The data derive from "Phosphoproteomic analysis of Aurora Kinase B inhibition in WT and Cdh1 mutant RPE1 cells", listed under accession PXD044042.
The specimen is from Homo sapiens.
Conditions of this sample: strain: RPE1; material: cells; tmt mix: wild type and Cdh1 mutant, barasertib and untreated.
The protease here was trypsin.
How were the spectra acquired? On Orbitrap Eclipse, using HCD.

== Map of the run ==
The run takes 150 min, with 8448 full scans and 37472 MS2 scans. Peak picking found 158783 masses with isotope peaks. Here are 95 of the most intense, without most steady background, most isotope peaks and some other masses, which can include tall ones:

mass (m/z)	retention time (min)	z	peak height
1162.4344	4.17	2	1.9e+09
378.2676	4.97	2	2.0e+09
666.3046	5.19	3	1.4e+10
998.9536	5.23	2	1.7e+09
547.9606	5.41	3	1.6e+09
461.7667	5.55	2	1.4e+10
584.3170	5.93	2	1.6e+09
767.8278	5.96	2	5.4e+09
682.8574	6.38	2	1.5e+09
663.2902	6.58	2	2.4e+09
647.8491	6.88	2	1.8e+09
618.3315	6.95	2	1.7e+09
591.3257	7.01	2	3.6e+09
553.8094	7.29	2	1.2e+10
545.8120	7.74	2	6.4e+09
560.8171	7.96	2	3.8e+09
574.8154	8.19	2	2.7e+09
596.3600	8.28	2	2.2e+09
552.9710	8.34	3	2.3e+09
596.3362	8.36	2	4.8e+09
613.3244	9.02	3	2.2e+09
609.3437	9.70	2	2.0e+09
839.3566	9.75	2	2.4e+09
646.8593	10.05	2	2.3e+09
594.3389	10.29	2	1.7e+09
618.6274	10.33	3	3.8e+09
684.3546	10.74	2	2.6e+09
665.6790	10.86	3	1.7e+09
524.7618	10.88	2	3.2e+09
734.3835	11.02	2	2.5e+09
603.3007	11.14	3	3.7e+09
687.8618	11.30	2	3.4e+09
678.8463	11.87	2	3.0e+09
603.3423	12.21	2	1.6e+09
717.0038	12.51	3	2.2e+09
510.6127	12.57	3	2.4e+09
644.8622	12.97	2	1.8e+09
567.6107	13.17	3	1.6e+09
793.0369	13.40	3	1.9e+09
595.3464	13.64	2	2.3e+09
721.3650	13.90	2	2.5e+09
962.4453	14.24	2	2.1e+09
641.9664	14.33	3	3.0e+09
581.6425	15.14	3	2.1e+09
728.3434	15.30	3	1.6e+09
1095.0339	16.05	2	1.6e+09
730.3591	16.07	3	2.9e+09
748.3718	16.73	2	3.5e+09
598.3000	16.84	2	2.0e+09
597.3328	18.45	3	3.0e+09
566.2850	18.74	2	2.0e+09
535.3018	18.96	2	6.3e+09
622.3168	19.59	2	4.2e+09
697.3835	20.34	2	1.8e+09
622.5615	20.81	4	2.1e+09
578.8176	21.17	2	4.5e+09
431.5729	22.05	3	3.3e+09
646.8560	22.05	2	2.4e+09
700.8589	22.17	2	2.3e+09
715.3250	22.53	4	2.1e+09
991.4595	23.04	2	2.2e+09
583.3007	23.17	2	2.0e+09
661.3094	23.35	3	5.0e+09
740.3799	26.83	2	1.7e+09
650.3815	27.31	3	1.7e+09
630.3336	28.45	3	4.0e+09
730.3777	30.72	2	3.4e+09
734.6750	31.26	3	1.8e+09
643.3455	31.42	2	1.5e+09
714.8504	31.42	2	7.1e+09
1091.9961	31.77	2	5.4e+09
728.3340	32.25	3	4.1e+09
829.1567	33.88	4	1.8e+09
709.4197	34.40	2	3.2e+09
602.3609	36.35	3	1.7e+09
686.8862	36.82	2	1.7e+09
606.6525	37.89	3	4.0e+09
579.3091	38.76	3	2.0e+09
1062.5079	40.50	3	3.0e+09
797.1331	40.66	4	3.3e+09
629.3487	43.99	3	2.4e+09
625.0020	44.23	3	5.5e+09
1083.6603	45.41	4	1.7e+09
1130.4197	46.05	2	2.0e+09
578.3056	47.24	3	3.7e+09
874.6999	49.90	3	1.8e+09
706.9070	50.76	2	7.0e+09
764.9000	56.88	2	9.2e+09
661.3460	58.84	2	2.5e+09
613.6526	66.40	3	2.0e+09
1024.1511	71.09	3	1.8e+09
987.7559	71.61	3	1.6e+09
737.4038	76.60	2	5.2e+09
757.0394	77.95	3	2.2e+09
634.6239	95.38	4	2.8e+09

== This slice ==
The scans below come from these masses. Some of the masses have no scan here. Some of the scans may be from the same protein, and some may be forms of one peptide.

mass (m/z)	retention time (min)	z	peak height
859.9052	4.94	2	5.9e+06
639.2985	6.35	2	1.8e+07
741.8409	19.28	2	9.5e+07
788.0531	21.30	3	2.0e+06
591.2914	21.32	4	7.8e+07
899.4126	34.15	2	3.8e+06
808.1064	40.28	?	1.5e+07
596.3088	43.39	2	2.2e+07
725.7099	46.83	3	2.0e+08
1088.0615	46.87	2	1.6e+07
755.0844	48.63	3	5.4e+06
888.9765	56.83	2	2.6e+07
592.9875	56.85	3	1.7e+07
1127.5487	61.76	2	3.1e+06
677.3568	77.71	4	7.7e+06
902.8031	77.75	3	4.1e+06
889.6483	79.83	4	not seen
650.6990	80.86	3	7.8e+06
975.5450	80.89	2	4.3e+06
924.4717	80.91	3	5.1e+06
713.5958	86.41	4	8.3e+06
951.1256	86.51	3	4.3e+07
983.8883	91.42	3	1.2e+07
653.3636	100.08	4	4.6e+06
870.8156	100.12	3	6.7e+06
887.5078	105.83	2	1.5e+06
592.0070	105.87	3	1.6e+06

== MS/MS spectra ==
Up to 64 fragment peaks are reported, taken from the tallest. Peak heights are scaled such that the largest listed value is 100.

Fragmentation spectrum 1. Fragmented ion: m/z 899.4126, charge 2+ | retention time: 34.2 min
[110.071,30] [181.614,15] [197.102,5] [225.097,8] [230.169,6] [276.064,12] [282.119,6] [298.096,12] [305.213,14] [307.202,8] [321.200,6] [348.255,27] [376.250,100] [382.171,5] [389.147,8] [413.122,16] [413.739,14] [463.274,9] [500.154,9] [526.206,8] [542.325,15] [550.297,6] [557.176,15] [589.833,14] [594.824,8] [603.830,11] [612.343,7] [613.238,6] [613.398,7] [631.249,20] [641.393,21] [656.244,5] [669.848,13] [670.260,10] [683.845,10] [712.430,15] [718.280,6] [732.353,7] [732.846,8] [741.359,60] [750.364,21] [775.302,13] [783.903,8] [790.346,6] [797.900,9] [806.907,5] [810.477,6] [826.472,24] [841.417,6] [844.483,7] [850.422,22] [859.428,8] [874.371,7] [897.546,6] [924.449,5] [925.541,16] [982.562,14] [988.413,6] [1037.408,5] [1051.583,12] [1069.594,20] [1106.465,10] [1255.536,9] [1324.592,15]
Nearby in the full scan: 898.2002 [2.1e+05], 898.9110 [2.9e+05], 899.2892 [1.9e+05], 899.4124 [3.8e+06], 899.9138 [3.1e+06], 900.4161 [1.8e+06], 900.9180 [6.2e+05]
Annotation: 631.25 is y5, 718.28 is y6 +S, 775.30 is y7 +G, 874.37 is y8 +V, 988.41 is y9 +N, 376.25 is b1 +[TMTpro]-A, 924.45 is b6, 790.35 is b12^2, 613.24 is y5-18, 1324.59 is y13-98, 542.33 is b3-98, 641.39 is b4-98, 712.43 is b5-98, 826.47 is b6-98, 925.54 is b7-98, 982.56 is b8-98, 1069.59 is b9-98, 603.83 is b10-98^2, 683.85 is b11-98^2, 741.36 is b12-98^2, 797.90 is b13-98^2, 348.26 is a1, 850.42 is parent-98^2, 197.10 is int. SH-28, 225.10 is int. SH, 276.06 is int. C[Carbamidomethyl]D, 282.12 is int. GSH, 298.10 is int. HC[Carbamidomethyl], 389.15 is int. C[Carbamidomethyl]DL, 413.12 is int. HC[Carbamidomethyl]D, 500.15 is int. SHC[Carbamidomethyl]D, 526.21 is int. HC[Carbamidomethyl]DL, 110.07 is H immonium, 305.21 is cleaved tag
Peptide: [TMTpro]-APS[Phospho]VANVGSHC[Carbamidomethyl]DLS [99%]

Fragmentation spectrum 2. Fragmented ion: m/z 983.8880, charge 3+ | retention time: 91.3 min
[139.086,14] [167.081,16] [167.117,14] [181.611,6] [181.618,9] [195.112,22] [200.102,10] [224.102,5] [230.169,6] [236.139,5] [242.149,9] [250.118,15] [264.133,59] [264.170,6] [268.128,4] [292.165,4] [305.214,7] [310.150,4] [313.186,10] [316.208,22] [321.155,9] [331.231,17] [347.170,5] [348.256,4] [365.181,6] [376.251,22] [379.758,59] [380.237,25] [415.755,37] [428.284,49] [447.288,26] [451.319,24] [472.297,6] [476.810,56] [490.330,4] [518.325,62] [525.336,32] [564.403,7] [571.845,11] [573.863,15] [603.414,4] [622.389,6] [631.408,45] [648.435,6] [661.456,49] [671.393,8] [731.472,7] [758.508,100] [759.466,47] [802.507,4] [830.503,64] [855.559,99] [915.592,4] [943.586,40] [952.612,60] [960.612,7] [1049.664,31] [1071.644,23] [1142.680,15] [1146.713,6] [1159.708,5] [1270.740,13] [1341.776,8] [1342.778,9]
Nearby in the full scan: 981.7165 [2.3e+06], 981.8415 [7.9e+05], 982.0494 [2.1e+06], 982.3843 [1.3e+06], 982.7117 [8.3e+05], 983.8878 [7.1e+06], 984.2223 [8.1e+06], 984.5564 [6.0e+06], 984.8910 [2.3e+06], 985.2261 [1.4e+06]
Annotation: 451.32 is y1 +K[TMTpro], 564.40 is y2 +L, 661.46 is y3 +P, 331.23 is y3^2, 758.51 is y4 +P, 379.76 is y4^2, 855.56 is y5 +P, 428.28 is y5^2, 952.61 is y6 +P, 476.81 is y6^2, 1049.66 is y7 +P, 525.34 is y7^2, 1146.71 is y8 +P, 573.86 is y8^2, 622.39 is y9^2 +P, 376.25 is b1 +[TMTpro]-A, 447.29 is b2 +A, 518.33 is b3 +A, 631.41 is b4 +L, 759.47 is b5 +Q, 830.50 is b6 +A, 943.59 is b7 +L, 1071.64 is b8 +Q, 1142.68 is b9 +A, 1270.74 is b10 +Q, 1341.78 is b11 +A, 348.26 is a1, 490.33 is a3, 603.41 is a4, 731.47 is a5, 802.51 is a6, 915.59 is a7, 167.12 is int. PP-28, 195.11 is int. PP, 200.10 is int. QA, 242.15 is int. LQ, 292.17 is int. PPP, 313.19 is int. ALQ, 305.21 is cleaved tag, 1342.78 is b11 M+1
Peptide: [TMTpro]-AAALQALQAQAPTS[Phospho]PPPPPPPLK[TMTpro] [80%]; [TMTpro]-AAALQALQAQAPT[Phospho]SPPPPPPPLK[TMTpro] [15%]
Positional isomers that this scan does not fully resolve.

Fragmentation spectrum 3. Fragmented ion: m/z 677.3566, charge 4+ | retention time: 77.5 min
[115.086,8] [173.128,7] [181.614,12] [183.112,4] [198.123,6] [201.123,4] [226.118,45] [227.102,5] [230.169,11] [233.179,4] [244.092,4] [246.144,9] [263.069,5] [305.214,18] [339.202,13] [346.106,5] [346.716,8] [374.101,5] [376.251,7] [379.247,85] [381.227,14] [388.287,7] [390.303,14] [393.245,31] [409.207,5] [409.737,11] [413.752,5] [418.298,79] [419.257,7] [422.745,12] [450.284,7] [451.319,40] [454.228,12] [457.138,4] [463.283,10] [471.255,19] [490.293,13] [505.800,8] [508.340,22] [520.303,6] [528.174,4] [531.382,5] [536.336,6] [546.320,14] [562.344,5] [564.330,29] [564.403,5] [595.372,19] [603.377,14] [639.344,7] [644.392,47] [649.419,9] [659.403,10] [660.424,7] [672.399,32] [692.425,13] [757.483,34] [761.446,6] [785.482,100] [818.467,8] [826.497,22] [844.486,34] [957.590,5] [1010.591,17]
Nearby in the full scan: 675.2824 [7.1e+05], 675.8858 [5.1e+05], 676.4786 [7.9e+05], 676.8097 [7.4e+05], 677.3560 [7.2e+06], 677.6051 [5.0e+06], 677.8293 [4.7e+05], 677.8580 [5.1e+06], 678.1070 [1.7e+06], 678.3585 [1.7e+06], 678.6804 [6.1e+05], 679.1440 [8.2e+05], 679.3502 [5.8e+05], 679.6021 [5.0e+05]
Annotation: 451.32 is y1 +K[TMTpro], 508.34 is y2 +G, 595.37 is y3 +S, 692.43 is y4 +P, 346.72 is y4^2, 418.30 is b1 +[TMTpro]-I, 644.39 is b3 +PE, 757.48 is b4 +I, 957.59 is b6 +SI, 761.45 is y5-98, 381.23 is y5-98^2, 826.50 is b5-18, 390.30 is a1, 305.21 is cleaved tag
Peptide: [TMTpro]-IPEISIQDM[Oxidation]TAQVTS[Phospho]PSGK[TMTpro] [95%]

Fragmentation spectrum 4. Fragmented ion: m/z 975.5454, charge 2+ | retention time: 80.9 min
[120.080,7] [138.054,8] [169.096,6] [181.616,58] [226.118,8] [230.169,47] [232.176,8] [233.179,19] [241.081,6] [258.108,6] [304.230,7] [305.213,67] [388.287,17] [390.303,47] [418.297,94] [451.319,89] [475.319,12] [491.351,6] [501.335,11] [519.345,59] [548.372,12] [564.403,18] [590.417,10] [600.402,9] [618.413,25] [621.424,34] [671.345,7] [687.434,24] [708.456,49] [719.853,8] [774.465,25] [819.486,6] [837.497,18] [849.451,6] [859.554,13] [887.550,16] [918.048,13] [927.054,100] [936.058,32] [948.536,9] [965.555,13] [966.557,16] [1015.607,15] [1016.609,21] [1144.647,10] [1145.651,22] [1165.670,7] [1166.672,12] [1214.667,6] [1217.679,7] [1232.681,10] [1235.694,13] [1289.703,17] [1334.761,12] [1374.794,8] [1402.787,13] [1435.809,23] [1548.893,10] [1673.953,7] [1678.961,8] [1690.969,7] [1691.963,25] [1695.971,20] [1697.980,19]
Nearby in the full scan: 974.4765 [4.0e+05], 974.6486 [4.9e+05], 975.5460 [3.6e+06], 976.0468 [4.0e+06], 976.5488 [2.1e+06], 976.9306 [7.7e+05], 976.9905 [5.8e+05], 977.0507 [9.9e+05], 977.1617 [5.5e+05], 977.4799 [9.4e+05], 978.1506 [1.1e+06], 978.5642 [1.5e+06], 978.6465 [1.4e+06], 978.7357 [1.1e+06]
Annotation: 451.32 is y1 +K[TMTpro], 564.40 is y2 +L, 621.42 is y3 +G, 708.46 is y4 +S, 837.50 is y5 +E, 965.56 is y6 +Q, 1165.67 is y8 +SL, 418.30 is b1 +[TMTpro]-L, 519.35 is b2 +T, 618.41 is b3 +V, 819.49 is y5-18, 948.54 is y6-17, 501.34 is b2-18, 600.40 is b3-18, 687.43 is b4-98, 774.47 is b5-98, 887.55 is b6-98, 1015.61 is b7-98, 1144.65 is b8-98, 390.30 is a1, 491.35 is a2, 590.42 is a3, 258.11 is int. QE, 305.21 is cleaved tag
Peptide: [TMTpro]-LTVS[Phospho]SLQESGLK[TMTpro] [95%]

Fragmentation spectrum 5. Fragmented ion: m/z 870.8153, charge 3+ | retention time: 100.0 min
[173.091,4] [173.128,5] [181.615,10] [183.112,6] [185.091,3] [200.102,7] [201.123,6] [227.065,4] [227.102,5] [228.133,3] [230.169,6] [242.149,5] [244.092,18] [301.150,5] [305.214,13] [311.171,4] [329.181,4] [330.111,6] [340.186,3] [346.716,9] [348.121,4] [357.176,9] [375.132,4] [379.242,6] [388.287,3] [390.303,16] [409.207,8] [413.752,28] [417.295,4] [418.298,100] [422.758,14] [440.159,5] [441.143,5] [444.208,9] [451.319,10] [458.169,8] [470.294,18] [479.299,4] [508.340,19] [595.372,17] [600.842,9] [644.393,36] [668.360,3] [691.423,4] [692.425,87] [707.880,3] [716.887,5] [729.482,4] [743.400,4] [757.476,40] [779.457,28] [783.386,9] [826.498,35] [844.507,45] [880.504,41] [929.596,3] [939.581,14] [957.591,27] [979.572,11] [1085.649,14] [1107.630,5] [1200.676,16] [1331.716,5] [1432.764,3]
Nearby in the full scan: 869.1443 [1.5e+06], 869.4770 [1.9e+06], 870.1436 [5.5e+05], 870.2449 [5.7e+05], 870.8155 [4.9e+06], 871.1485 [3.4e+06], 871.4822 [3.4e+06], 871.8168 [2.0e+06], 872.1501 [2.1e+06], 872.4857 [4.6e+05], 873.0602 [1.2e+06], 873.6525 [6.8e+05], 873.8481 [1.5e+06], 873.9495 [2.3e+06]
Against scan 3, the neutral mass is about 95.97 Da lighter. Recurring here: scan 3's b3, b4, b6, y1, y2, y3, y4 and y4^2.
Annotation: 451.32 is y1 +K[TMTpro], 508.34 is y2 +G, 595.37 is y3 +S, 692.43 is y4 +P, 346.72 is y4^2, 779.46 is y5 +S, 880.50 is y6 +T, 979.57 is y7 +V, 1107.63 is y8 +Q, 418.30 is b1 +[TMTpro]-I, 644.39 is b3 +PE, 757.48 is b4 +I, 844.51 is b5 +S, 957.59 is b6 +I, 1085.65 is b7 +Q, 1200.68 is b8 +D, 1331.72 is b9 +M, 1432.76 is b10 +T, 826.50 is b5-18, 939.58 is b6-18, 390.30 is a1, 729.48 is a4, 929.60 is a6, 173.09 is int. TA, 173.13 is int. IS-28, 183.11 is int. IS-18, 185.09 is int. SP, 200.10 is int. AQ, 201.12 is int. IS, 227.10 is int. PE, 228.13 is int. QV, 242.15 is int. IQ, 244.09 is int. QD, 301.15 is int. TAQ, 311.17 is int. SIQ-18, 329.18 is int. SIQ, 330.11 is int. DMT-18, 340.19 is int. PEI, 348.12 is int. DMT, 357.18 is int. IQD, 375.13 is int. QDM, 444.21 is int. SIQD, 668.36 is int. PEISIQ, 305.21 is cleaved tag
Peptide: [TMTpro]-IPEISIQDMTAQVTSPSGK[TMTpro] [99%]

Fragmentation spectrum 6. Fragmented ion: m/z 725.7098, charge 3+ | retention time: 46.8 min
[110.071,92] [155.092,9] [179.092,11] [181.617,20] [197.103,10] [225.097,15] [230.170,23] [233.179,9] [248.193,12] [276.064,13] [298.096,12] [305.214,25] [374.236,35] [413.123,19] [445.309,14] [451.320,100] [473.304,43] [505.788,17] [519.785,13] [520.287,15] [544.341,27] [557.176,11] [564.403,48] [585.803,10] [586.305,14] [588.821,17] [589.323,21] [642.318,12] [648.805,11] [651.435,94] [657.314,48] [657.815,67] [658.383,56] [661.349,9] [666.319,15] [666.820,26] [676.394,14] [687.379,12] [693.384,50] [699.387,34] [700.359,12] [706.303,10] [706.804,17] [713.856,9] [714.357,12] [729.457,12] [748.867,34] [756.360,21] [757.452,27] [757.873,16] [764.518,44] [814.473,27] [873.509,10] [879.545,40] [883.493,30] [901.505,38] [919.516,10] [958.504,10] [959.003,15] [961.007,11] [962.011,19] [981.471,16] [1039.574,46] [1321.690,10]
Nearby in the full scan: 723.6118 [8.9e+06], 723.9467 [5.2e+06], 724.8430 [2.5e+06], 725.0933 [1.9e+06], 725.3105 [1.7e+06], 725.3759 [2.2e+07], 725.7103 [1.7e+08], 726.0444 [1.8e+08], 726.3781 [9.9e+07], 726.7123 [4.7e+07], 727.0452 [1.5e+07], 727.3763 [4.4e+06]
Annotation: 451.32 is y1 +K[TMTpro], 564.40 is y2 +L, 651.44 is y3 +S, 764.52 is y4 +L, 879.55 is y5 +D, 1039.57 is y6 +C[Carbamidomethyl], 520.29 is y6^2, 588.82 is y7^2 +H, 642.32 is b3 +[TMTpro]-S[Phospho]VA, 756.36 is b4 +N, 706.30 is b10^2, 473.30 is b2-98, 544.34 is b3-98, 658.38 is b4-98, 757.45 is b5-98, 814.47 is b6-98, 901.51 is b7-98, 981.47 is b7-18, 519.79 is b8-98^2, 657.31 is b10-98^2, 713.86 is b11-98^2, 197.10 is int. SH-28, 225.10 is int. SH, 276.06 is int. C[Carbamidomethyl]D, 298.10 is int. HC[Carbamidomethyl], 413.12 is int. HC[Carbamidomethyl]D, 110.07 is H immonium, 305.21 is cleaved tag, 589.32 is y7^2 M+1, 657.82 is b10-98^2 M+1, 714.36 is b11-98^2 M+1
Peptide: [TMTpro]-S[Phospho]VANVGSHC[Carbamidomethyl]DLSLK[TMTpro] [99%]

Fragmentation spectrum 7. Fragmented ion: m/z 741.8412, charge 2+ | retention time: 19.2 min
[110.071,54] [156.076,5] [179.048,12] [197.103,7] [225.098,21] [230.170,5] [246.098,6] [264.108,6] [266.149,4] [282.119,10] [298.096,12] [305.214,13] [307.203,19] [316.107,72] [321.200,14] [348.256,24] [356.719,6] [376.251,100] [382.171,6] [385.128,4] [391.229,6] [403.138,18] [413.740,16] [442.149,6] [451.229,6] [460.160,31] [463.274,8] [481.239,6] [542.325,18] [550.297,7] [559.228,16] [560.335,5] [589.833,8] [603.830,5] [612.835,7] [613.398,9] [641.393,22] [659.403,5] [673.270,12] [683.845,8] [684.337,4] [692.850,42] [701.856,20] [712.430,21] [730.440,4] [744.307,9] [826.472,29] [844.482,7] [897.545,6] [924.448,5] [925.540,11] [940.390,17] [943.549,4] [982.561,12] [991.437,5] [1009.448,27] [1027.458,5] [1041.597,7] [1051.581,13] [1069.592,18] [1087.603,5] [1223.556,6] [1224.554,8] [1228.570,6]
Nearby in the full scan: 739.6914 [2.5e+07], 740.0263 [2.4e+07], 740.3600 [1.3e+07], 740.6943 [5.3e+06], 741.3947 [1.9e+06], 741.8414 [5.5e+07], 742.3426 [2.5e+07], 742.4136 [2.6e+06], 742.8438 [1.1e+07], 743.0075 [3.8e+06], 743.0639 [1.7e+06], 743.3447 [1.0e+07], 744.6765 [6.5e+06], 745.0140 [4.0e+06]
Relative to scan 1, the neutral mass is about 315.14 Da lighter. Shared peaks include that scan's b1 and b6. Moved by the same mass: that scan's y5 to 316.11 (y2 here), y6 to 403.14 (y3 here), y7 to 460.16 (y4 here), y8 to 559.23 (y5 here), y9 to 673.27 (y6 here).
Annotation: 179.05 is y1 +C[Carbamidomethyl], 316.11 is y2 +H, 403.14 is y3 +S, 460.16 is y4 +G, 559.23 is y5 +V, 673.27 is y6 +N, 744.31 is y7 +A, 376.25 is b1 +[TMTpro]-A, 924.45 is b6, 298.10 is y2-18, 385.13 is y3-18, 442.15 is y4-18, 1009.45 is y10-98, 542.33 is b3-98, 641.39 is b4-98, 712.43 is b5-98, 826.47 is b6-98, 925.54 is b7-98, 982.56 is b8-98, 1069.59 is b9-98, 603.83 is b10-98^2, 348.26 is a1, 692.85 is parent-98^2, 197.10 is int. SH-28, 225.10 is int. SH, 264.11 is int. GSH-18, 282.12 is int. GSH, 110.07 is H immonium, 305.21 is cleaved tag
Peptide: [TMTpro]-APS[Phospho]VANVGSHC[Carbamidomethyl] [99%]

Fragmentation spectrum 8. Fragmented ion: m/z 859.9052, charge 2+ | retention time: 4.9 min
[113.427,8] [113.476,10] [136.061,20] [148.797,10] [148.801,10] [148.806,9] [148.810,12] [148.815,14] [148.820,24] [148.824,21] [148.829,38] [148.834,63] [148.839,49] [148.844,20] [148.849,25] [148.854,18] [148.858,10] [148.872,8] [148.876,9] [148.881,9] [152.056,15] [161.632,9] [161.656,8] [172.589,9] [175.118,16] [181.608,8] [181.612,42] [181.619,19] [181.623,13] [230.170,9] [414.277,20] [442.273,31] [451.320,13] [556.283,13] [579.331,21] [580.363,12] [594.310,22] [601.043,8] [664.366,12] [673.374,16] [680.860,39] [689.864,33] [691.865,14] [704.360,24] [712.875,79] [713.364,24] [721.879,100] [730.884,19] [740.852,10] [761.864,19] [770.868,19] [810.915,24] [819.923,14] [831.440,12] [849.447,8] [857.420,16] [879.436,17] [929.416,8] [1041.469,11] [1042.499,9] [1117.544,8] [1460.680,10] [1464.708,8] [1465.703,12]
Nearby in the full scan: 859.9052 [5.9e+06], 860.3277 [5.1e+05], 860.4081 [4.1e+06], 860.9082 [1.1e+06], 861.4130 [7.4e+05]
Annotation: 451.32 is y1 +K[TMTpro], 580.36 is y2 +E, 442.27 is b1 +[TMTpro]-H, 579.33 is b2 +H, 857.42 is b4 +YD, 879.44 is y5-98, 1042.50 is y6-98, 1041.47 is b6-98, 414.28 is a1, 810.92 is parent-98^2
Peptide: [TMTpro]-HHYDS[Phospho]DEK[TMTpro] [90%]

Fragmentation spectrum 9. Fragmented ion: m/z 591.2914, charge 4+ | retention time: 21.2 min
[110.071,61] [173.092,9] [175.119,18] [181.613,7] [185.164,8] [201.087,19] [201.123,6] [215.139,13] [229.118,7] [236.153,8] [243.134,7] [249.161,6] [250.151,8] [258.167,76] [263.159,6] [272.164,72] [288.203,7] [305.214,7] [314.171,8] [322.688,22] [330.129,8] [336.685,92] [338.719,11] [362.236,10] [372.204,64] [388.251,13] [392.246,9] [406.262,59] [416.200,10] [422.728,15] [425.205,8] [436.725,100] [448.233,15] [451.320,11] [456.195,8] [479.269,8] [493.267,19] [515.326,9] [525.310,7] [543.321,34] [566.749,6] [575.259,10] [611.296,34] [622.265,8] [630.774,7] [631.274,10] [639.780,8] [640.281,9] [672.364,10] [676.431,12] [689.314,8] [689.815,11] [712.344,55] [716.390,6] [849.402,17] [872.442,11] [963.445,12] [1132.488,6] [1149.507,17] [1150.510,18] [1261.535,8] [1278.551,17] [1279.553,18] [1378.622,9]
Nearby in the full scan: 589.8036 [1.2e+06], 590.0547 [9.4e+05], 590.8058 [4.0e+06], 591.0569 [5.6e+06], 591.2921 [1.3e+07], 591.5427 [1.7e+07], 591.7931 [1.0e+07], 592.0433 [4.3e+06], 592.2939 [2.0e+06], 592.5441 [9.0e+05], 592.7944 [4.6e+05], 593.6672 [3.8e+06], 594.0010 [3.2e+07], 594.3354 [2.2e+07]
Annotation: 175.12 is y1 +R, 288.20 is y2 +I, 448.23 is y3 +C[Carbamidomethyl], 611.30 is y4 +Y, 712.34 is y5 +T, 849.40 is y6 +H, 425.21 is y6^2, 963.45 is y7 +N, 1149.51 is y9 +GE, 575.26 is y9^2, 1278.55 is y10 +E, 639.78 is y10^2, 689.31 is y11^2 +V, 406.26 is b1 +[TMTpro]-T, 543.32 is b2 +H, 272.16 is b2^2, 672.36 is b3 +E, 336.69 is b3^2, 372.20 is b4^2 +A, 872.44 is b5 +E, 436.73 is b5^2, 493.27 is b6^2 +I, 416.20 is y6-18^2, 1132.49 is y9-17, 566.75 is y9-17^2, 1261.54 is y10-17, 630.77 is y10-18^2, 525.31 is b2-18, 263.16 is b2-18^2, 515.33 is a2, 173.09 is int. EA-28, 201.09 is int. EA, 201.12 is int. VE-28, 215.14 is int. EI-28, 229.12 is int. VE, 243.13 is int. EI, 314.17 is int. AEI, 330.13 is int. EAE, 110.07 is H immonium, 305.21 is cleaved tag, 631.27 is y10-18^2 M+1, 640.28 is y10^2 M+1, 689.82 is y11^2 M+1, 1150.51 is y9 M+1, 1279.55 is y10 M+1
Peptide: [TMTpro]-THEAEIVEGENHTYC[Carbamidomethyl]IR [99%]

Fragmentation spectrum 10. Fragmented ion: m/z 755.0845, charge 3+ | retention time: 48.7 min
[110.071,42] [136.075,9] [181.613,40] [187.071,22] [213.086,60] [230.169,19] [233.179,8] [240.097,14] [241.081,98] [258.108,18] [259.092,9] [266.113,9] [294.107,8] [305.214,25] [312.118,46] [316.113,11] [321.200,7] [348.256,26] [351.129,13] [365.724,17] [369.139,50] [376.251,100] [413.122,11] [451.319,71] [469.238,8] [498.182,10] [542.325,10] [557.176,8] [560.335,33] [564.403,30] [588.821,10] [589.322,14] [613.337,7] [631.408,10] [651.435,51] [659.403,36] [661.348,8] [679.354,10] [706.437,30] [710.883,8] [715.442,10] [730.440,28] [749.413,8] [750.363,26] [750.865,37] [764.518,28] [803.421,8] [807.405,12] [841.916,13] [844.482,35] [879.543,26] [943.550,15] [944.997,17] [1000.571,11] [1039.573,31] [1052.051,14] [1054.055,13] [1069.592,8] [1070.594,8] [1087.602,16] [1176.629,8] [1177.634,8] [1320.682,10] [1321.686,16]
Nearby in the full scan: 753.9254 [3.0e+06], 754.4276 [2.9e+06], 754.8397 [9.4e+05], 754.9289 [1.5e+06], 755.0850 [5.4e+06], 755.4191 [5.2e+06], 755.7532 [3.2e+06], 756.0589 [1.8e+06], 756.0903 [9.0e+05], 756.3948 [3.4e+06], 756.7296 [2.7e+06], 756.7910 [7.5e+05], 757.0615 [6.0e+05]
Relative to scan 6, this peptide measures about 88.12 Da heavier. The peaks in common include that scan's y1, y2, y3, y4, y5, y6 and y7^2. Moved by the same mass, divided by the ion's charge: that scan's b3 to 730.44 (b5 here), b4 to 844.48 (b6 here), b10^2 to 750.36 (b12^2 here).
Annotation: 451.32 is y1 +K[TMTpro], 564.40 is y2 +L, 651.44 is y3 +S, 764.52 is y4 +L, 879.54 is y5 +D, 1039.57 is y6 +C[Carbamidomethyl], 1176.63 is y7 +H, 588.82 is y7^2, 1320.68 is y9 +GS, 376.25 is b1 +[TMTpro]-A, 560.34 is b3 +PS, 659.40 is b4 +V, 730.44 is b5 +A, 844.48 is b6 +N, 943.55 is b7 +V, 1000.57 is b8 +G, 1087.60 is b9 +S, 750.36 is b12^2 +HC[Carbamidomethyl]D, 542.33 is b3-18, 1069.59 is b9-18, 348.26 is a1, 631.41 is a4, 749.41 is parent-17^3, 413.12 is int. HC[Carbamidomethyl]D, 469.24 is int. PSVAN, 110.07 is H immonium, 305.21 is cleaved tag, 589.32 is y7^2 M+1, 750.87 is b12^2 M+1, 1070.59 is b9-18 M+1, 1177.63 is y7 M+1, 1321.69 is y9 M+1
Peptide: [TMTpro]-APSVANVGSHC[Carbamidomethyl]DLSLK[TMTpro] [99%]

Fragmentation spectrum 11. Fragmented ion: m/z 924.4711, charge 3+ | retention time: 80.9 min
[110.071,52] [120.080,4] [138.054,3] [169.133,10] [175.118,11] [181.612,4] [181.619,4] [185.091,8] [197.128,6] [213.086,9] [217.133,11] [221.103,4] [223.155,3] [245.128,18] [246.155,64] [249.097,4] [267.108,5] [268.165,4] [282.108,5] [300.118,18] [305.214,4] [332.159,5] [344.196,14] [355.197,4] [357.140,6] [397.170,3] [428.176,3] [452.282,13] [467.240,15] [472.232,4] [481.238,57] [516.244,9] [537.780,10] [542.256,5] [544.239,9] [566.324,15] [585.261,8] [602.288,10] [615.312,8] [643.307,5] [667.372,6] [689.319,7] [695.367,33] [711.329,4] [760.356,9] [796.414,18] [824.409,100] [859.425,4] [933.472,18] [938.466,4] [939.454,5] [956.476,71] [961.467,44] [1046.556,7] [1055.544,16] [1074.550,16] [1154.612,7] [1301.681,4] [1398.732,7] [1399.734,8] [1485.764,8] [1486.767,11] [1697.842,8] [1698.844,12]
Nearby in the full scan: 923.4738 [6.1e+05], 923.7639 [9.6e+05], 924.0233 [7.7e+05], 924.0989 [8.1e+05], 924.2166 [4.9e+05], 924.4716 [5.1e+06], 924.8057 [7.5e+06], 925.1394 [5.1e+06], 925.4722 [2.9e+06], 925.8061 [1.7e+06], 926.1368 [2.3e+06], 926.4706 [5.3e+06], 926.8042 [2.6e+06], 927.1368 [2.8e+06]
Annotation: 175.12 is y1 +R, 246.16 is y2 +A, 602.29 is y6, 689.32 is y7 +S, 760.36 is y8 +A, 859.43 is y9 +V, 956.48 is y10 +P, 1055.54 is y11 +V, 1154.61 is y12 +V, 1301.68 is y13 +F, 1398.73 is y14 +P, 1485.76 is y15 +S, 1697.84 is y17 +PD, 452.28 is b1 +[TMTpro]-F, 566.32 is b2 +N, 695.37 is b3 +E, 824.41 is b4 +E, 961.47 is b5 +H, 481.24 is b5^2, 1074.55 is b6 +I, 537.78 is b6^2, 585.26 is y6-17, 938.47 is y10-18, 939.45 is y10-17, 472.23 is b5-18^2, 1698.84 is b12-18, 667.37 is a3, 796.41 is a4, 933.47 is a5, 1046.56 is a6, 169.13 is int. VP-28, 185.09 is int. SP, 197.13 is int. VP, 213.09 is int. PD, 217.13 is int. PF-28, 245.13 is int. PF, 249.10 is int. EH-18, 267.11 is int. EH, 268.17 is int. PVA, 282.11 is int. PDS-18, 300.12 is int. PDS, 332.16 is int. SPF, 344.20 is int. PFV, 355.20 is int. PVAS, 357.14 is int. PSGD, 397.17 is int. PDSP, 428.18 is int. PSGDA, 544.24 is int. PDSPF, 643.31 is int. PDSPFV, 110.07 is H immonium, 120.08 is F immonium, 305.21 is cleaved tag, 1399.73 is y14 M+1, 1486.77 is y15 M+1
Peptide: [TMTpro]-FNEEHIPDSPFVVPVASPSGDAR [99%]

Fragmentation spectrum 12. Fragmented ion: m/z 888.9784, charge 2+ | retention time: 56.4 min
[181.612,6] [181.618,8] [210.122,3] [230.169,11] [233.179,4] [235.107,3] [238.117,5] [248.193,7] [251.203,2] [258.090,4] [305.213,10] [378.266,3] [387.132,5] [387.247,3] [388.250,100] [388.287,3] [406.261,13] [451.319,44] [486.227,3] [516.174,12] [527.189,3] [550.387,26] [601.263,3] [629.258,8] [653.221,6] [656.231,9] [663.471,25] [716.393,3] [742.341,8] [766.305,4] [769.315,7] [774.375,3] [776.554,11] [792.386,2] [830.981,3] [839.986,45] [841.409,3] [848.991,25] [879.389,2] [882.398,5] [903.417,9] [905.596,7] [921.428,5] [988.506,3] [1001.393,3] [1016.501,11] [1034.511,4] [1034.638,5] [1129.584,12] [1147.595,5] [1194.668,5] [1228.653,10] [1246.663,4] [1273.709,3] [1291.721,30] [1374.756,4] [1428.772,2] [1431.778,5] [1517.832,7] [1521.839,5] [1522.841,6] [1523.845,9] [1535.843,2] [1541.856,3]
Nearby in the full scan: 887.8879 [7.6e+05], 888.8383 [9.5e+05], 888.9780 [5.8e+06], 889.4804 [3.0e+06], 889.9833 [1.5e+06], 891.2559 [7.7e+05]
Annotation: 451.32 is y1 +K[TMTpro], 550.39 is y2 +V, 663.47 is y3 +L, 776.55 is y4 +I, 905.60 is y5 +E, 1034.64 is y6 +E, 1194.67 is y7 +C[Carbamidomethyl], 1291.72 is y8 +P, 486.23 is b1 +[TMTpro]-T[Phospho], 1001.39 is b5, 1273.71 is y8-18, 774.38 is b4-98, 903.42 is b5-98, 1016.50 is b6-98, 1129.58 is b7-98, 1228.65 is b8-98, 839.99 is parent-98^2, 258.09 is int. PC[Carbamidomethyl], 387.13 is int. PC[Carbamidomethyl]E, 516.17 is int. PC[Carbamidomethyl]EE, 629.26 is int. PC[Carbamidomethyl]EEI, 742.34 is int. PC[Carbamidomethyl]EEIL, 305.21 is cleaved tag
Peptide: [TMTpro]-T[Phospho]PC[Carbamidomethyl]EEILVK[TMTpro] [99%]

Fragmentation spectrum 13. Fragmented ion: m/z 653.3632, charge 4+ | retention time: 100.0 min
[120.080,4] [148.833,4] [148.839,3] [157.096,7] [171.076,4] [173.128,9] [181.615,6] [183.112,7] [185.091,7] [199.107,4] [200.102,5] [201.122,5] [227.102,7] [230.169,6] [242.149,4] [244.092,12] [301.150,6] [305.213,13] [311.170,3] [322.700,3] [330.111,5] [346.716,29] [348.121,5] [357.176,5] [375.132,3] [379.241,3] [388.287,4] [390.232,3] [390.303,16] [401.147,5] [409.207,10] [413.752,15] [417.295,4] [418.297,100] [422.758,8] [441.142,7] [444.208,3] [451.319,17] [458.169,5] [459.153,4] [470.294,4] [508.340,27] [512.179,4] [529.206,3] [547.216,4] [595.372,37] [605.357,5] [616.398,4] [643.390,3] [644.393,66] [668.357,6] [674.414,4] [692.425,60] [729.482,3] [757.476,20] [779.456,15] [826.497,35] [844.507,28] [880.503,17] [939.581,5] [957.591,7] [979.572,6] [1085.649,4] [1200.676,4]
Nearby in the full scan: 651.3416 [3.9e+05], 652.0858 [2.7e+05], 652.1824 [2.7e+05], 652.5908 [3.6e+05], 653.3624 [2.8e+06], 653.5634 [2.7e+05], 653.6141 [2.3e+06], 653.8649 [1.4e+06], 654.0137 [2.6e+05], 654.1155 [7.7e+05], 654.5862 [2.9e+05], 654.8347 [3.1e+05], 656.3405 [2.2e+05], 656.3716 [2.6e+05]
Same neutral mass as scan 5, in a different charge state and at about the same time. Shared peaks include that scan's y1, y2, y3, y4, y4^2, y5, y6 and y7.
Annotation: 451.32 is y1 +K[TMTpro], 508.34 is y2 +G, 595.37 is y3 +S, 692.43 is y4 +P, 346.72 is y4^2, 779.46 is y5 +S, 390.23 is y5^2, 880.50 is y6 +T, 979.57 is y7 +V, 418.30 is b1 +[TMTpro]-I, 644.39 is b3 +PE, 757.48 is b4 +I, 844.51 is b5 +S, 957.59 is b6 +I, 1085.65 is b7 +Q, 1200.68 is b8 +D, 674.41 is y4-18, 826.50 is b5-18, 939.58 is b6-18, 390.30 is a1, 616.40 is a3, 729.48 is a4, 157.10 is int. SP-28, 173.13 is int. IS-28, 183.11 is int. IS-18, 185.09 is int. SP, 199.11 is int. PE-28, 200.10 is int. AQ, 201.12 is int. IS, 227.10 is int. PE, 242.15 is int. IQ, 244.09 is int. QD, 301.15 is int. TAQ, 330.11 is int. DMT-18, 348.12 is int. DMT, 357.18 is int. IQD, 375.13 is int. QDM, 444.21 is int. SIQD, 668.36 is int. PEISIQ, 305.21 is cleaved tag
Peptide: [TMTpro]-IPEISIQDMTAQVTSPSGK[TMTpro] [99%]

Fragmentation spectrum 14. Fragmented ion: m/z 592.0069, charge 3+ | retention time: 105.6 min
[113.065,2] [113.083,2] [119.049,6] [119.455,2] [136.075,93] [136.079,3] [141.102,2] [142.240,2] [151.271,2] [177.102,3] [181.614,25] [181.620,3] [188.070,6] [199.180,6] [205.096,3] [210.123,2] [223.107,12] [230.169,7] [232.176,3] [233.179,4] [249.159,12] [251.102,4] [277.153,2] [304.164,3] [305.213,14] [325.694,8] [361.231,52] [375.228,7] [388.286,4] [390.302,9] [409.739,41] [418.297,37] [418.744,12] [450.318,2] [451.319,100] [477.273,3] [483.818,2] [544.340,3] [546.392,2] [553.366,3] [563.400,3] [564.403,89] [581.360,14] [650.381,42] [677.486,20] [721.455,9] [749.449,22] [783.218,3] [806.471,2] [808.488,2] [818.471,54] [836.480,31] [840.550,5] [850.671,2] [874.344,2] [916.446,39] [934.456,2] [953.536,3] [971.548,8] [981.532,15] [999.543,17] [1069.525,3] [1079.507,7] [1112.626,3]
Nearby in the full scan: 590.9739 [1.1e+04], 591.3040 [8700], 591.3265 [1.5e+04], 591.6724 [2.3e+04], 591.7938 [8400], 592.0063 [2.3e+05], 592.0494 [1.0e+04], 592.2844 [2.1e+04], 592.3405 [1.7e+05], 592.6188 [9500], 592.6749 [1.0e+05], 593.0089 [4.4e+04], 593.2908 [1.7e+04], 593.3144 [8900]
Annotation: 451.32 is y1 +K[TMTpro], 564.40 is y2 +L, 677.49 is y3 +L, 840.55 is y4 +Y, 418.30 is b1 +[TMTpro]-L, 581.36 is b2 +Y, 934.46 is b5 +S[Phospho]VS, 546.39 is y2-18, 650.38 is b3-98, 749.45 is b4-98, 836.48 is b5-98, 916.45 is b5-18, 999.54 is b6-98, 1079.51 is b6-18, 1112.63 is b7-98, 390.30 is a1, 553.37 is a2, 223.11 is int. SY-28, 249.16 is int. YL-28, 251.10 is int. SY, 277.15 is int. YL, 477.27 is int. SYLL, 136.08 is Y immonium, 305.21 is cleaved tag
Peptide: [TMTpro]-LYS[Phospho]VSYLLK[TMTpro] [99%]

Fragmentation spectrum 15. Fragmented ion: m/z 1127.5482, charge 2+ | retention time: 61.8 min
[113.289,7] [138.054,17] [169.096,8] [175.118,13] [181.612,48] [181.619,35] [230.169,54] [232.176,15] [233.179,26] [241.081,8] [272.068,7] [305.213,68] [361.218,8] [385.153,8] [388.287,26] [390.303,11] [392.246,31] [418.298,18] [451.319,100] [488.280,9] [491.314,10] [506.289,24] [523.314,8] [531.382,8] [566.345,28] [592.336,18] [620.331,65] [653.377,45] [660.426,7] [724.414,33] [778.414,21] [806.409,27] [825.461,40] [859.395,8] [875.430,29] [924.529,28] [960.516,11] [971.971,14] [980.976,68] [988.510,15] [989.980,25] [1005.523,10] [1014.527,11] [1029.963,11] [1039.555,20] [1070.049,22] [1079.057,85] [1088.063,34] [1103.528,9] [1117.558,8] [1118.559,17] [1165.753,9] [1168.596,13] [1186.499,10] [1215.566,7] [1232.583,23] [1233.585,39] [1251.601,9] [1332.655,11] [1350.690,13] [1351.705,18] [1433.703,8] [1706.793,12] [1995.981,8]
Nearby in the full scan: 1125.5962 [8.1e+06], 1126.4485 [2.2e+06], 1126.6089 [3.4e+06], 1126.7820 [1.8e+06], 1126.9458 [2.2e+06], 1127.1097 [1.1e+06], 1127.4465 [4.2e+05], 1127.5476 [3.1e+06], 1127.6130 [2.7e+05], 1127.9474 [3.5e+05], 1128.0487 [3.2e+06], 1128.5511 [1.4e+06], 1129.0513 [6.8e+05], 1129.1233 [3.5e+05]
Annotation: 451.32 is y1 +K[TMTpro], 566.35 is y2 +D, 653.38 is y3 +S, 724.41 is y4 +A, 825.46 is y5 +T, 924.53 is y6 +V, 1039.56 is y7 +D, 1168.60 is y8 +E, 392.25 is b1 +[TMTpro]-S, 506.29 is b2 +N, 620.33 is b3 +N, 806.41 is b4 +W, 488.28 is b2-18, 875.43 is b5-98, 988.51 is b6-98, 1117.56 is b7-98, 1232.58 is b8-98, 592.34 is a3, 778.41 is a4, 305.21 is cleaved tag
Peptide: [TMTpro]-SNNWS[Phospho]LEDVTASDK[TMTpro] [99%]

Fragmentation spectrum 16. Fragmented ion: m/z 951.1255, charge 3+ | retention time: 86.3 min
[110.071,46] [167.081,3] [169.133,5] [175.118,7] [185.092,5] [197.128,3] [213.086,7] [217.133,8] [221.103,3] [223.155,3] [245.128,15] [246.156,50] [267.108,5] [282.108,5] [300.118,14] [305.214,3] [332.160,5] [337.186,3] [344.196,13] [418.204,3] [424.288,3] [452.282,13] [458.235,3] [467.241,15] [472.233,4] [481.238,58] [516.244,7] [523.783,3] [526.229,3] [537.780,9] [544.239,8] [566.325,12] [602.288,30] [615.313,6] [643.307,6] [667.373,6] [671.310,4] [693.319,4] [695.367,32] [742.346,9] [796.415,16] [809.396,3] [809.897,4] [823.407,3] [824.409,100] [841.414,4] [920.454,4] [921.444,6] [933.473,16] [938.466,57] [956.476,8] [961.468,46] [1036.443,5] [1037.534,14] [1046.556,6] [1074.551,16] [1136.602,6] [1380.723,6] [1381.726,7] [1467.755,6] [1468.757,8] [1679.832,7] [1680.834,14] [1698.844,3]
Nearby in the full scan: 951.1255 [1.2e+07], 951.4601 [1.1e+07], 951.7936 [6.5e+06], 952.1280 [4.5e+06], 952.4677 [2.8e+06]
Relative to scan 11, the neutral mass is about 79.96 Da heavier. Shared peaks include scan 11's b4, b5, b5^2, b6, b6^2, y1, y2 and y6. Shifted by that mass: scan 11's y10 to 1036.44.
Annotation: 175.12 is y1 +R, 246.16 is y2 +A, 418.20 is y4 +GD, 602.29 is y6 +PS, 1036.44 is y10, 452.28 is b1 +[TMTpro]-F, 566.33 is b2 +N, 695.37 is b3 +E, 824.41 is b4 +E, 961.47 is b5 +H, 481.24 is b5^2, 1074.55 is b6 +I, 537.78 is b6^2, 809.40 is b11^2, 671.31 is y7-98, 742.35 is y8-98, 841.41 is y9-98, 938.47 is y10-98, 1037.53 is y11-98, 1136.60 is y12-98, 1380.72 is y14-98, 1467.76 is y15-98, 1679.83 is y17-98, 472.23 is b5-18^2, 1698.84 is b12-18, 424.29 is a1, 667.37 is a3, 796.42 is a4, 933.47 is a5, 1046.56 is a6, 167.08 is int. SP-18, 169.13 is int. VP-28, 185.09 is int. SP, 197.13 is int. VP, 213.09 is int. PD, 217.13 is int. PF-28, 245.13 is int. PF, 267.11 is int. EH, 282.11 is int. PDS-18, 300.12 is int. PDS, 332.16 is int. SPF, 344.20 is int. PFV, 544.24 is int. PDSPF, 643.31 is int. PDSPFV, 110.07 is H immonium, 305.21 is cleaved tag, 809.90 is b11^2 M+1, 1381.73 is y14-98 M+1, 1468.76 is y15-98 M+1, 1680.83 is y17-98 M+1
Peptide: [TMTpro]-FNEEHIPDSPFVVPVAS[Phospho]PSGDAR [99%]

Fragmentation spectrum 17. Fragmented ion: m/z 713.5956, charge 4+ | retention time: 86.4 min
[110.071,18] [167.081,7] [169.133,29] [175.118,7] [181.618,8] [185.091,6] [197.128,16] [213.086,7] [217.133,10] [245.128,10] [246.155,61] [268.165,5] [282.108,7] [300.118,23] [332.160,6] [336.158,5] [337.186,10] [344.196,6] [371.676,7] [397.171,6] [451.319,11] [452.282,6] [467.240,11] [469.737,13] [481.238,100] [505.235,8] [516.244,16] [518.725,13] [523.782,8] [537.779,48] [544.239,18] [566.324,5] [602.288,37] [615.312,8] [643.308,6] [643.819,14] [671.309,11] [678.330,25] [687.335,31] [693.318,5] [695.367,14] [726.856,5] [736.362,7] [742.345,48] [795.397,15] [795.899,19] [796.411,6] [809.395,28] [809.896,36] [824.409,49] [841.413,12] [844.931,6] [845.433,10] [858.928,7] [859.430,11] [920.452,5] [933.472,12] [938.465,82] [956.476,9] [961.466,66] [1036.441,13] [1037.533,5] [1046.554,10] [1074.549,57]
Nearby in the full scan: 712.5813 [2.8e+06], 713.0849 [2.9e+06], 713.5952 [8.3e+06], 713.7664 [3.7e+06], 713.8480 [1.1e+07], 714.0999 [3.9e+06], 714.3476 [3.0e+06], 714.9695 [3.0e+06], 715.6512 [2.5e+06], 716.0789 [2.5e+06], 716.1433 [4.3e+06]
Same neutral mass as scan 16, at another charge and at about the same time. Shared peaks include scan 16's b5^2, b6, b6^2, b11^2, y1, y2, y6 and y10.
Annotation: 175.12 is y1 +R, 246.16 is y2 +A, 505.24 is y5 +SGD, 602.29 is y6 +P, 1036.44 is y10, 518.73 is y10^2, 452.28 is b1 +[TMTpro]-F, 566.32 is b2 +N, 695.37 is b3 +E, 824.41 is b4 +E, 961.47 is b5 +H, 481.24 is b5^2, 1074.55 is b6 +I, 537.78 is b6^2, 643.82 is b8^2 +PD, 687.34 is b9^2 +S, 809.40 is b11^2 +PF, 858.93 is b12^2 +V, 671.31 is y7-98, 336.16 is y7-98^2, 742.35 is y8-98, 371.68 is y8-98^2, 841.41 is y9-98, 938.47 is y10-98, 469.74 is y10-98^2, 1037.53 is y11-98, 726.86 is b10-18^2, 796.41 is a4, 933.47 is a5, 1046.55 is a6, 167.08 is int. SP-18, 169.13 is int. VP-28, 185.09 is int. SP, 197.13 is int. VP, 213.09 is int. PD, 217.13 is int. PF-28, 245.13 is int. PF, 268.17 is int. PVA, 282.11 is int. PDS-18, 300.12 is int. PDS, 332.16 is int. SPF, 344.20 is int. PFV, 397.17 is int. PDSP, 544.24 is int. PDSPF, 643.31 is int. PDSPFV, 110.07 is H immonium, 809.90 is b11^2 M+1, 859.43 is b12^2 M+1
Peptide: [TMTpro]-FNEEHIPDSPFVVPVAS[Phospho]PSGDAR [99%]

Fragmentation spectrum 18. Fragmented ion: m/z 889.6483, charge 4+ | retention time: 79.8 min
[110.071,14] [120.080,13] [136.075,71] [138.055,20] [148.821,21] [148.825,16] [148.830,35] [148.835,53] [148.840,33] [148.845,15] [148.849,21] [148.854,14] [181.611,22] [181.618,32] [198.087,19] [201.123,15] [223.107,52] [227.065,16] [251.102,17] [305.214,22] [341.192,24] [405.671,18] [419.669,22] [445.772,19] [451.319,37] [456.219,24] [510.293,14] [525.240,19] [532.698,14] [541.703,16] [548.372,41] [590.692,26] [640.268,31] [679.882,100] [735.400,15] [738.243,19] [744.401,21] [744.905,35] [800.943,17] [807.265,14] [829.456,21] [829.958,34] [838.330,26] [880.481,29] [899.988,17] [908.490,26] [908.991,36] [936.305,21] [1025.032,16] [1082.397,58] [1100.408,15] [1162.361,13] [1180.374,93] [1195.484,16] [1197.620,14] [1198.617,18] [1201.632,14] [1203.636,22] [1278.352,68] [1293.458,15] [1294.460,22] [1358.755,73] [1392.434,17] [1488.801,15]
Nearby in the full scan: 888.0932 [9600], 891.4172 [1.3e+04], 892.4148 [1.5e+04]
Annotation: 451.32 is y1 +K[TMTpro], 548.37 is y2 +P, 445.77 is y5^2 +GER, 510.29 is y6^2 +E, 1358.76 is y9 +PLE, 679.88 is y9^2, 744.40 is y10^2 +E, 800.94 is y11^2 +L, 829.46 is y12^2 +G, 908.49 is y14^2 +GT, 341.19 is b3 +[Acetyl]-AAR, 456.22 is b4 +D, 738.24 is b6 +S[Phospho]D, 1278.35 is b10, 735.40 is y10-18^2, 1025.03 is y16-17^2, 525.24 is b5-98, 640.27 is b6-98, 807.27 is b7-98, 936.31 is b8-98, 1180.37 is b10-98, 590.69 is b10-98^2, 1293.46 is b11-98, 1195.48 is b21-18^2, 223.11 is int. SY-28, 251.10 is int. SY, 136.08 is Y immonium, 305.21 is cleaved tag, 744.91 is y10^2 M+1, 829.96 is y12^2 M+1, 908.99 is y14^2 M+1, 1294.46 is b11-98 M+1
Peptide: [Acetyl]-AARDS[Phospho]DS[Phospho]EEDLVSYGTGLEPLEEGERPK[TMTpro] [99%]

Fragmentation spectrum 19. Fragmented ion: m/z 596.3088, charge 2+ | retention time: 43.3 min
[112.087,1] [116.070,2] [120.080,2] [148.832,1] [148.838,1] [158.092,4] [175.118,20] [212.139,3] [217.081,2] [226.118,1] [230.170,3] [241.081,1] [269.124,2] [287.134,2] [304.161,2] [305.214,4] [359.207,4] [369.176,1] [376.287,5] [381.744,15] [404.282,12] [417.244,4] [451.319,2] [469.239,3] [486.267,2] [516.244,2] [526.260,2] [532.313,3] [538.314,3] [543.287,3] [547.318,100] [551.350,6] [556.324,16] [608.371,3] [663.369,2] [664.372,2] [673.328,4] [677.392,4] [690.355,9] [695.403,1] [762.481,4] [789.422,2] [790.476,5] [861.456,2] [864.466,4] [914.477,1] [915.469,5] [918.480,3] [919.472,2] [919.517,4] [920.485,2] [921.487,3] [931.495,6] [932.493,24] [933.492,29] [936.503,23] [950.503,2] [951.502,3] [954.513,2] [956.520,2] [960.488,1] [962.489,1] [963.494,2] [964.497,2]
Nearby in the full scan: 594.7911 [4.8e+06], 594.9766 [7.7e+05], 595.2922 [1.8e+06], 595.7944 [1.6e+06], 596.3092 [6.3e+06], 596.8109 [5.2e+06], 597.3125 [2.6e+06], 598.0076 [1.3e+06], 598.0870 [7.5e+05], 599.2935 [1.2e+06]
Annotation: 175.12 is y1 +R, 304.16 is y2 +E, 417.24 is y3 +L, 404.28 is b1 +[TMTpro]-V, 551.35 is b2 +F, 608.37 is b3 +G, 158.09 is y1-17, 287.13 is y2-17, 486.27 is y4-98, 543.29 is y5-98, 690.36 is y6-98, 677.39 is b4-98, 790.48 is b5-98, 919.52 is b6-98, 376.29 is a1, 547.32 is parent-98^2, 112.09 is R-17 immonium, 120.08 is F immonium, 305.21 is cleaved tag
Peptide: [TMTpro]-VFGS[Phospho]LER [99%]

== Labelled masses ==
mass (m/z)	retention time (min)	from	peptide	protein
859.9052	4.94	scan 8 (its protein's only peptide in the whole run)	[TMTpro]-HHYDS[Phospho]DEK[TMTpro]	DDX50 (rests on one peptide)
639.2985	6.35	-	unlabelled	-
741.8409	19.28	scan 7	[TMTpro]-APS[Phospho]VANVGSHC[Carbamidomethyl]	FLNA
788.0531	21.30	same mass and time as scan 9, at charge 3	[TMTpro]-THEAEIVEGENHTYC[Carbamidomethyl]IR	FLNA
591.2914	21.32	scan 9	[TMTpro]-THEAEIVEGENHTYC[Carbamidomethyl]IR	FLNA
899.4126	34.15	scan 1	[TMTpro]-APS[Phospho]VANVGSHC[Carbamidomethyl]DLS	FLNA
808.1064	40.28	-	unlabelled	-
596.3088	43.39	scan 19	[TMTpro]-VFGS[Phospho]LER	MELK
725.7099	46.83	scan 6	[TMTpro]-S[Phospho]VANVGSHC[Carbamidomethyl]DLSLK[TMTpro]	FLNA
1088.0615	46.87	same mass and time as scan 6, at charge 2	[TMTpro]-S[Phospho]VANVGSHC[Carbamidomethyl]DLSLK[TMTpro]	FLNA
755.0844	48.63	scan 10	[TMTpro]-APSVANVGSHC[Carbamidomethyl]DLSLK[TMTpro]	FLNA
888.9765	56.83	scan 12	[TMTpro]-T[Phospho]PC[Carbamidomethyl]EEILVK[TMTpro]	FLNA
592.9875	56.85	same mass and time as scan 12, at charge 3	[TMTpro]-T[Phospho]PC[Carbamidomethyl]EEILVK[TMTpro]	FLNA
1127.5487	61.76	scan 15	[TMTpro]-SNNWS[Phospho]LEDVTASDK[TMTpro]	MELK
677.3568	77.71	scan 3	[TMTpro]-IPEISIQDM[Oxidation]TAQVTS[Phospho]PSGK[TMTpro]	FLNA
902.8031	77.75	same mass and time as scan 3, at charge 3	[TMTpro]-IPEISIQDM[Oxidation]TAQVTS[Phospho]PSGK[TMTpro]	FLNA
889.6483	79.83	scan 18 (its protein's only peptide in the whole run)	[Acetyl]-AARDS[Phospho]DS[Phospho]EEDLVSYGTGLEPLEEGERPK[TMTpro]	GPATCH1 (rests on one peptide)
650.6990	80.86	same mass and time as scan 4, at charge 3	[TMTpro]-LTVS[Phospho]SLQESGLK[TMTpro]	FLNA
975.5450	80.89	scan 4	[TMTpro]-LTVS[Phospho]SLQESGLK[TMTpro]	FLNA
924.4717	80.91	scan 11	[TMTpro]-FNEEHIPDSPFVVPVASPSGDAR	FLNA
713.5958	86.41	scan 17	[TMTpro]-FNEEHIPDSPFVVPVAS[Phospho]PSGDAR	FLNA
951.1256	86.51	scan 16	[TMTpro]-FNEEHIPDSPFVVPVAS[Phospho]PSGDAR	FLNA
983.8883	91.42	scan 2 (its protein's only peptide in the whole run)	[TMTpro]-AAALQALQAQAPTS[Phospho]PPPPPPPLK[TMTpro] (site uncertain)	ZNF579 (rests on one peptide)
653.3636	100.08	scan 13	[TMTpro]-IPEISIQDMTAQVTSPSGK[TMTpro]	FLNA
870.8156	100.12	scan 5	[TMTpro]-IPEISIQDMTAQVTSPSGK[TMTpro]	FLNA
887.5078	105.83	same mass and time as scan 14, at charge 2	[TMTpro]-LYS[Phospho]VSYLLK[TMTpro]	FLNA
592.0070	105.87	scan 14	[TMTpro]-LYS[Phospho]VSYLLK[TMTpro]	FLNA

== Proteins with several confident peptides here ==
- Scans 1, 3, 4, 5, 6, 7, 9, 10, 11, 12, 13, 14, 16 and 17: 10 peptides of Filamin-A (FLNA, P21333). These scans cover residues 2150-2201, 2311-2333, 2335-2346, 2599-2607 and 2613-2621 of its 2647 residues.
- Scans 15 and 19: 2 peptides of Maternal embryonic leucine zipper kinase (MELK, Q14680). These scans cover residues 352-365 and 526-532 of its 651 residues.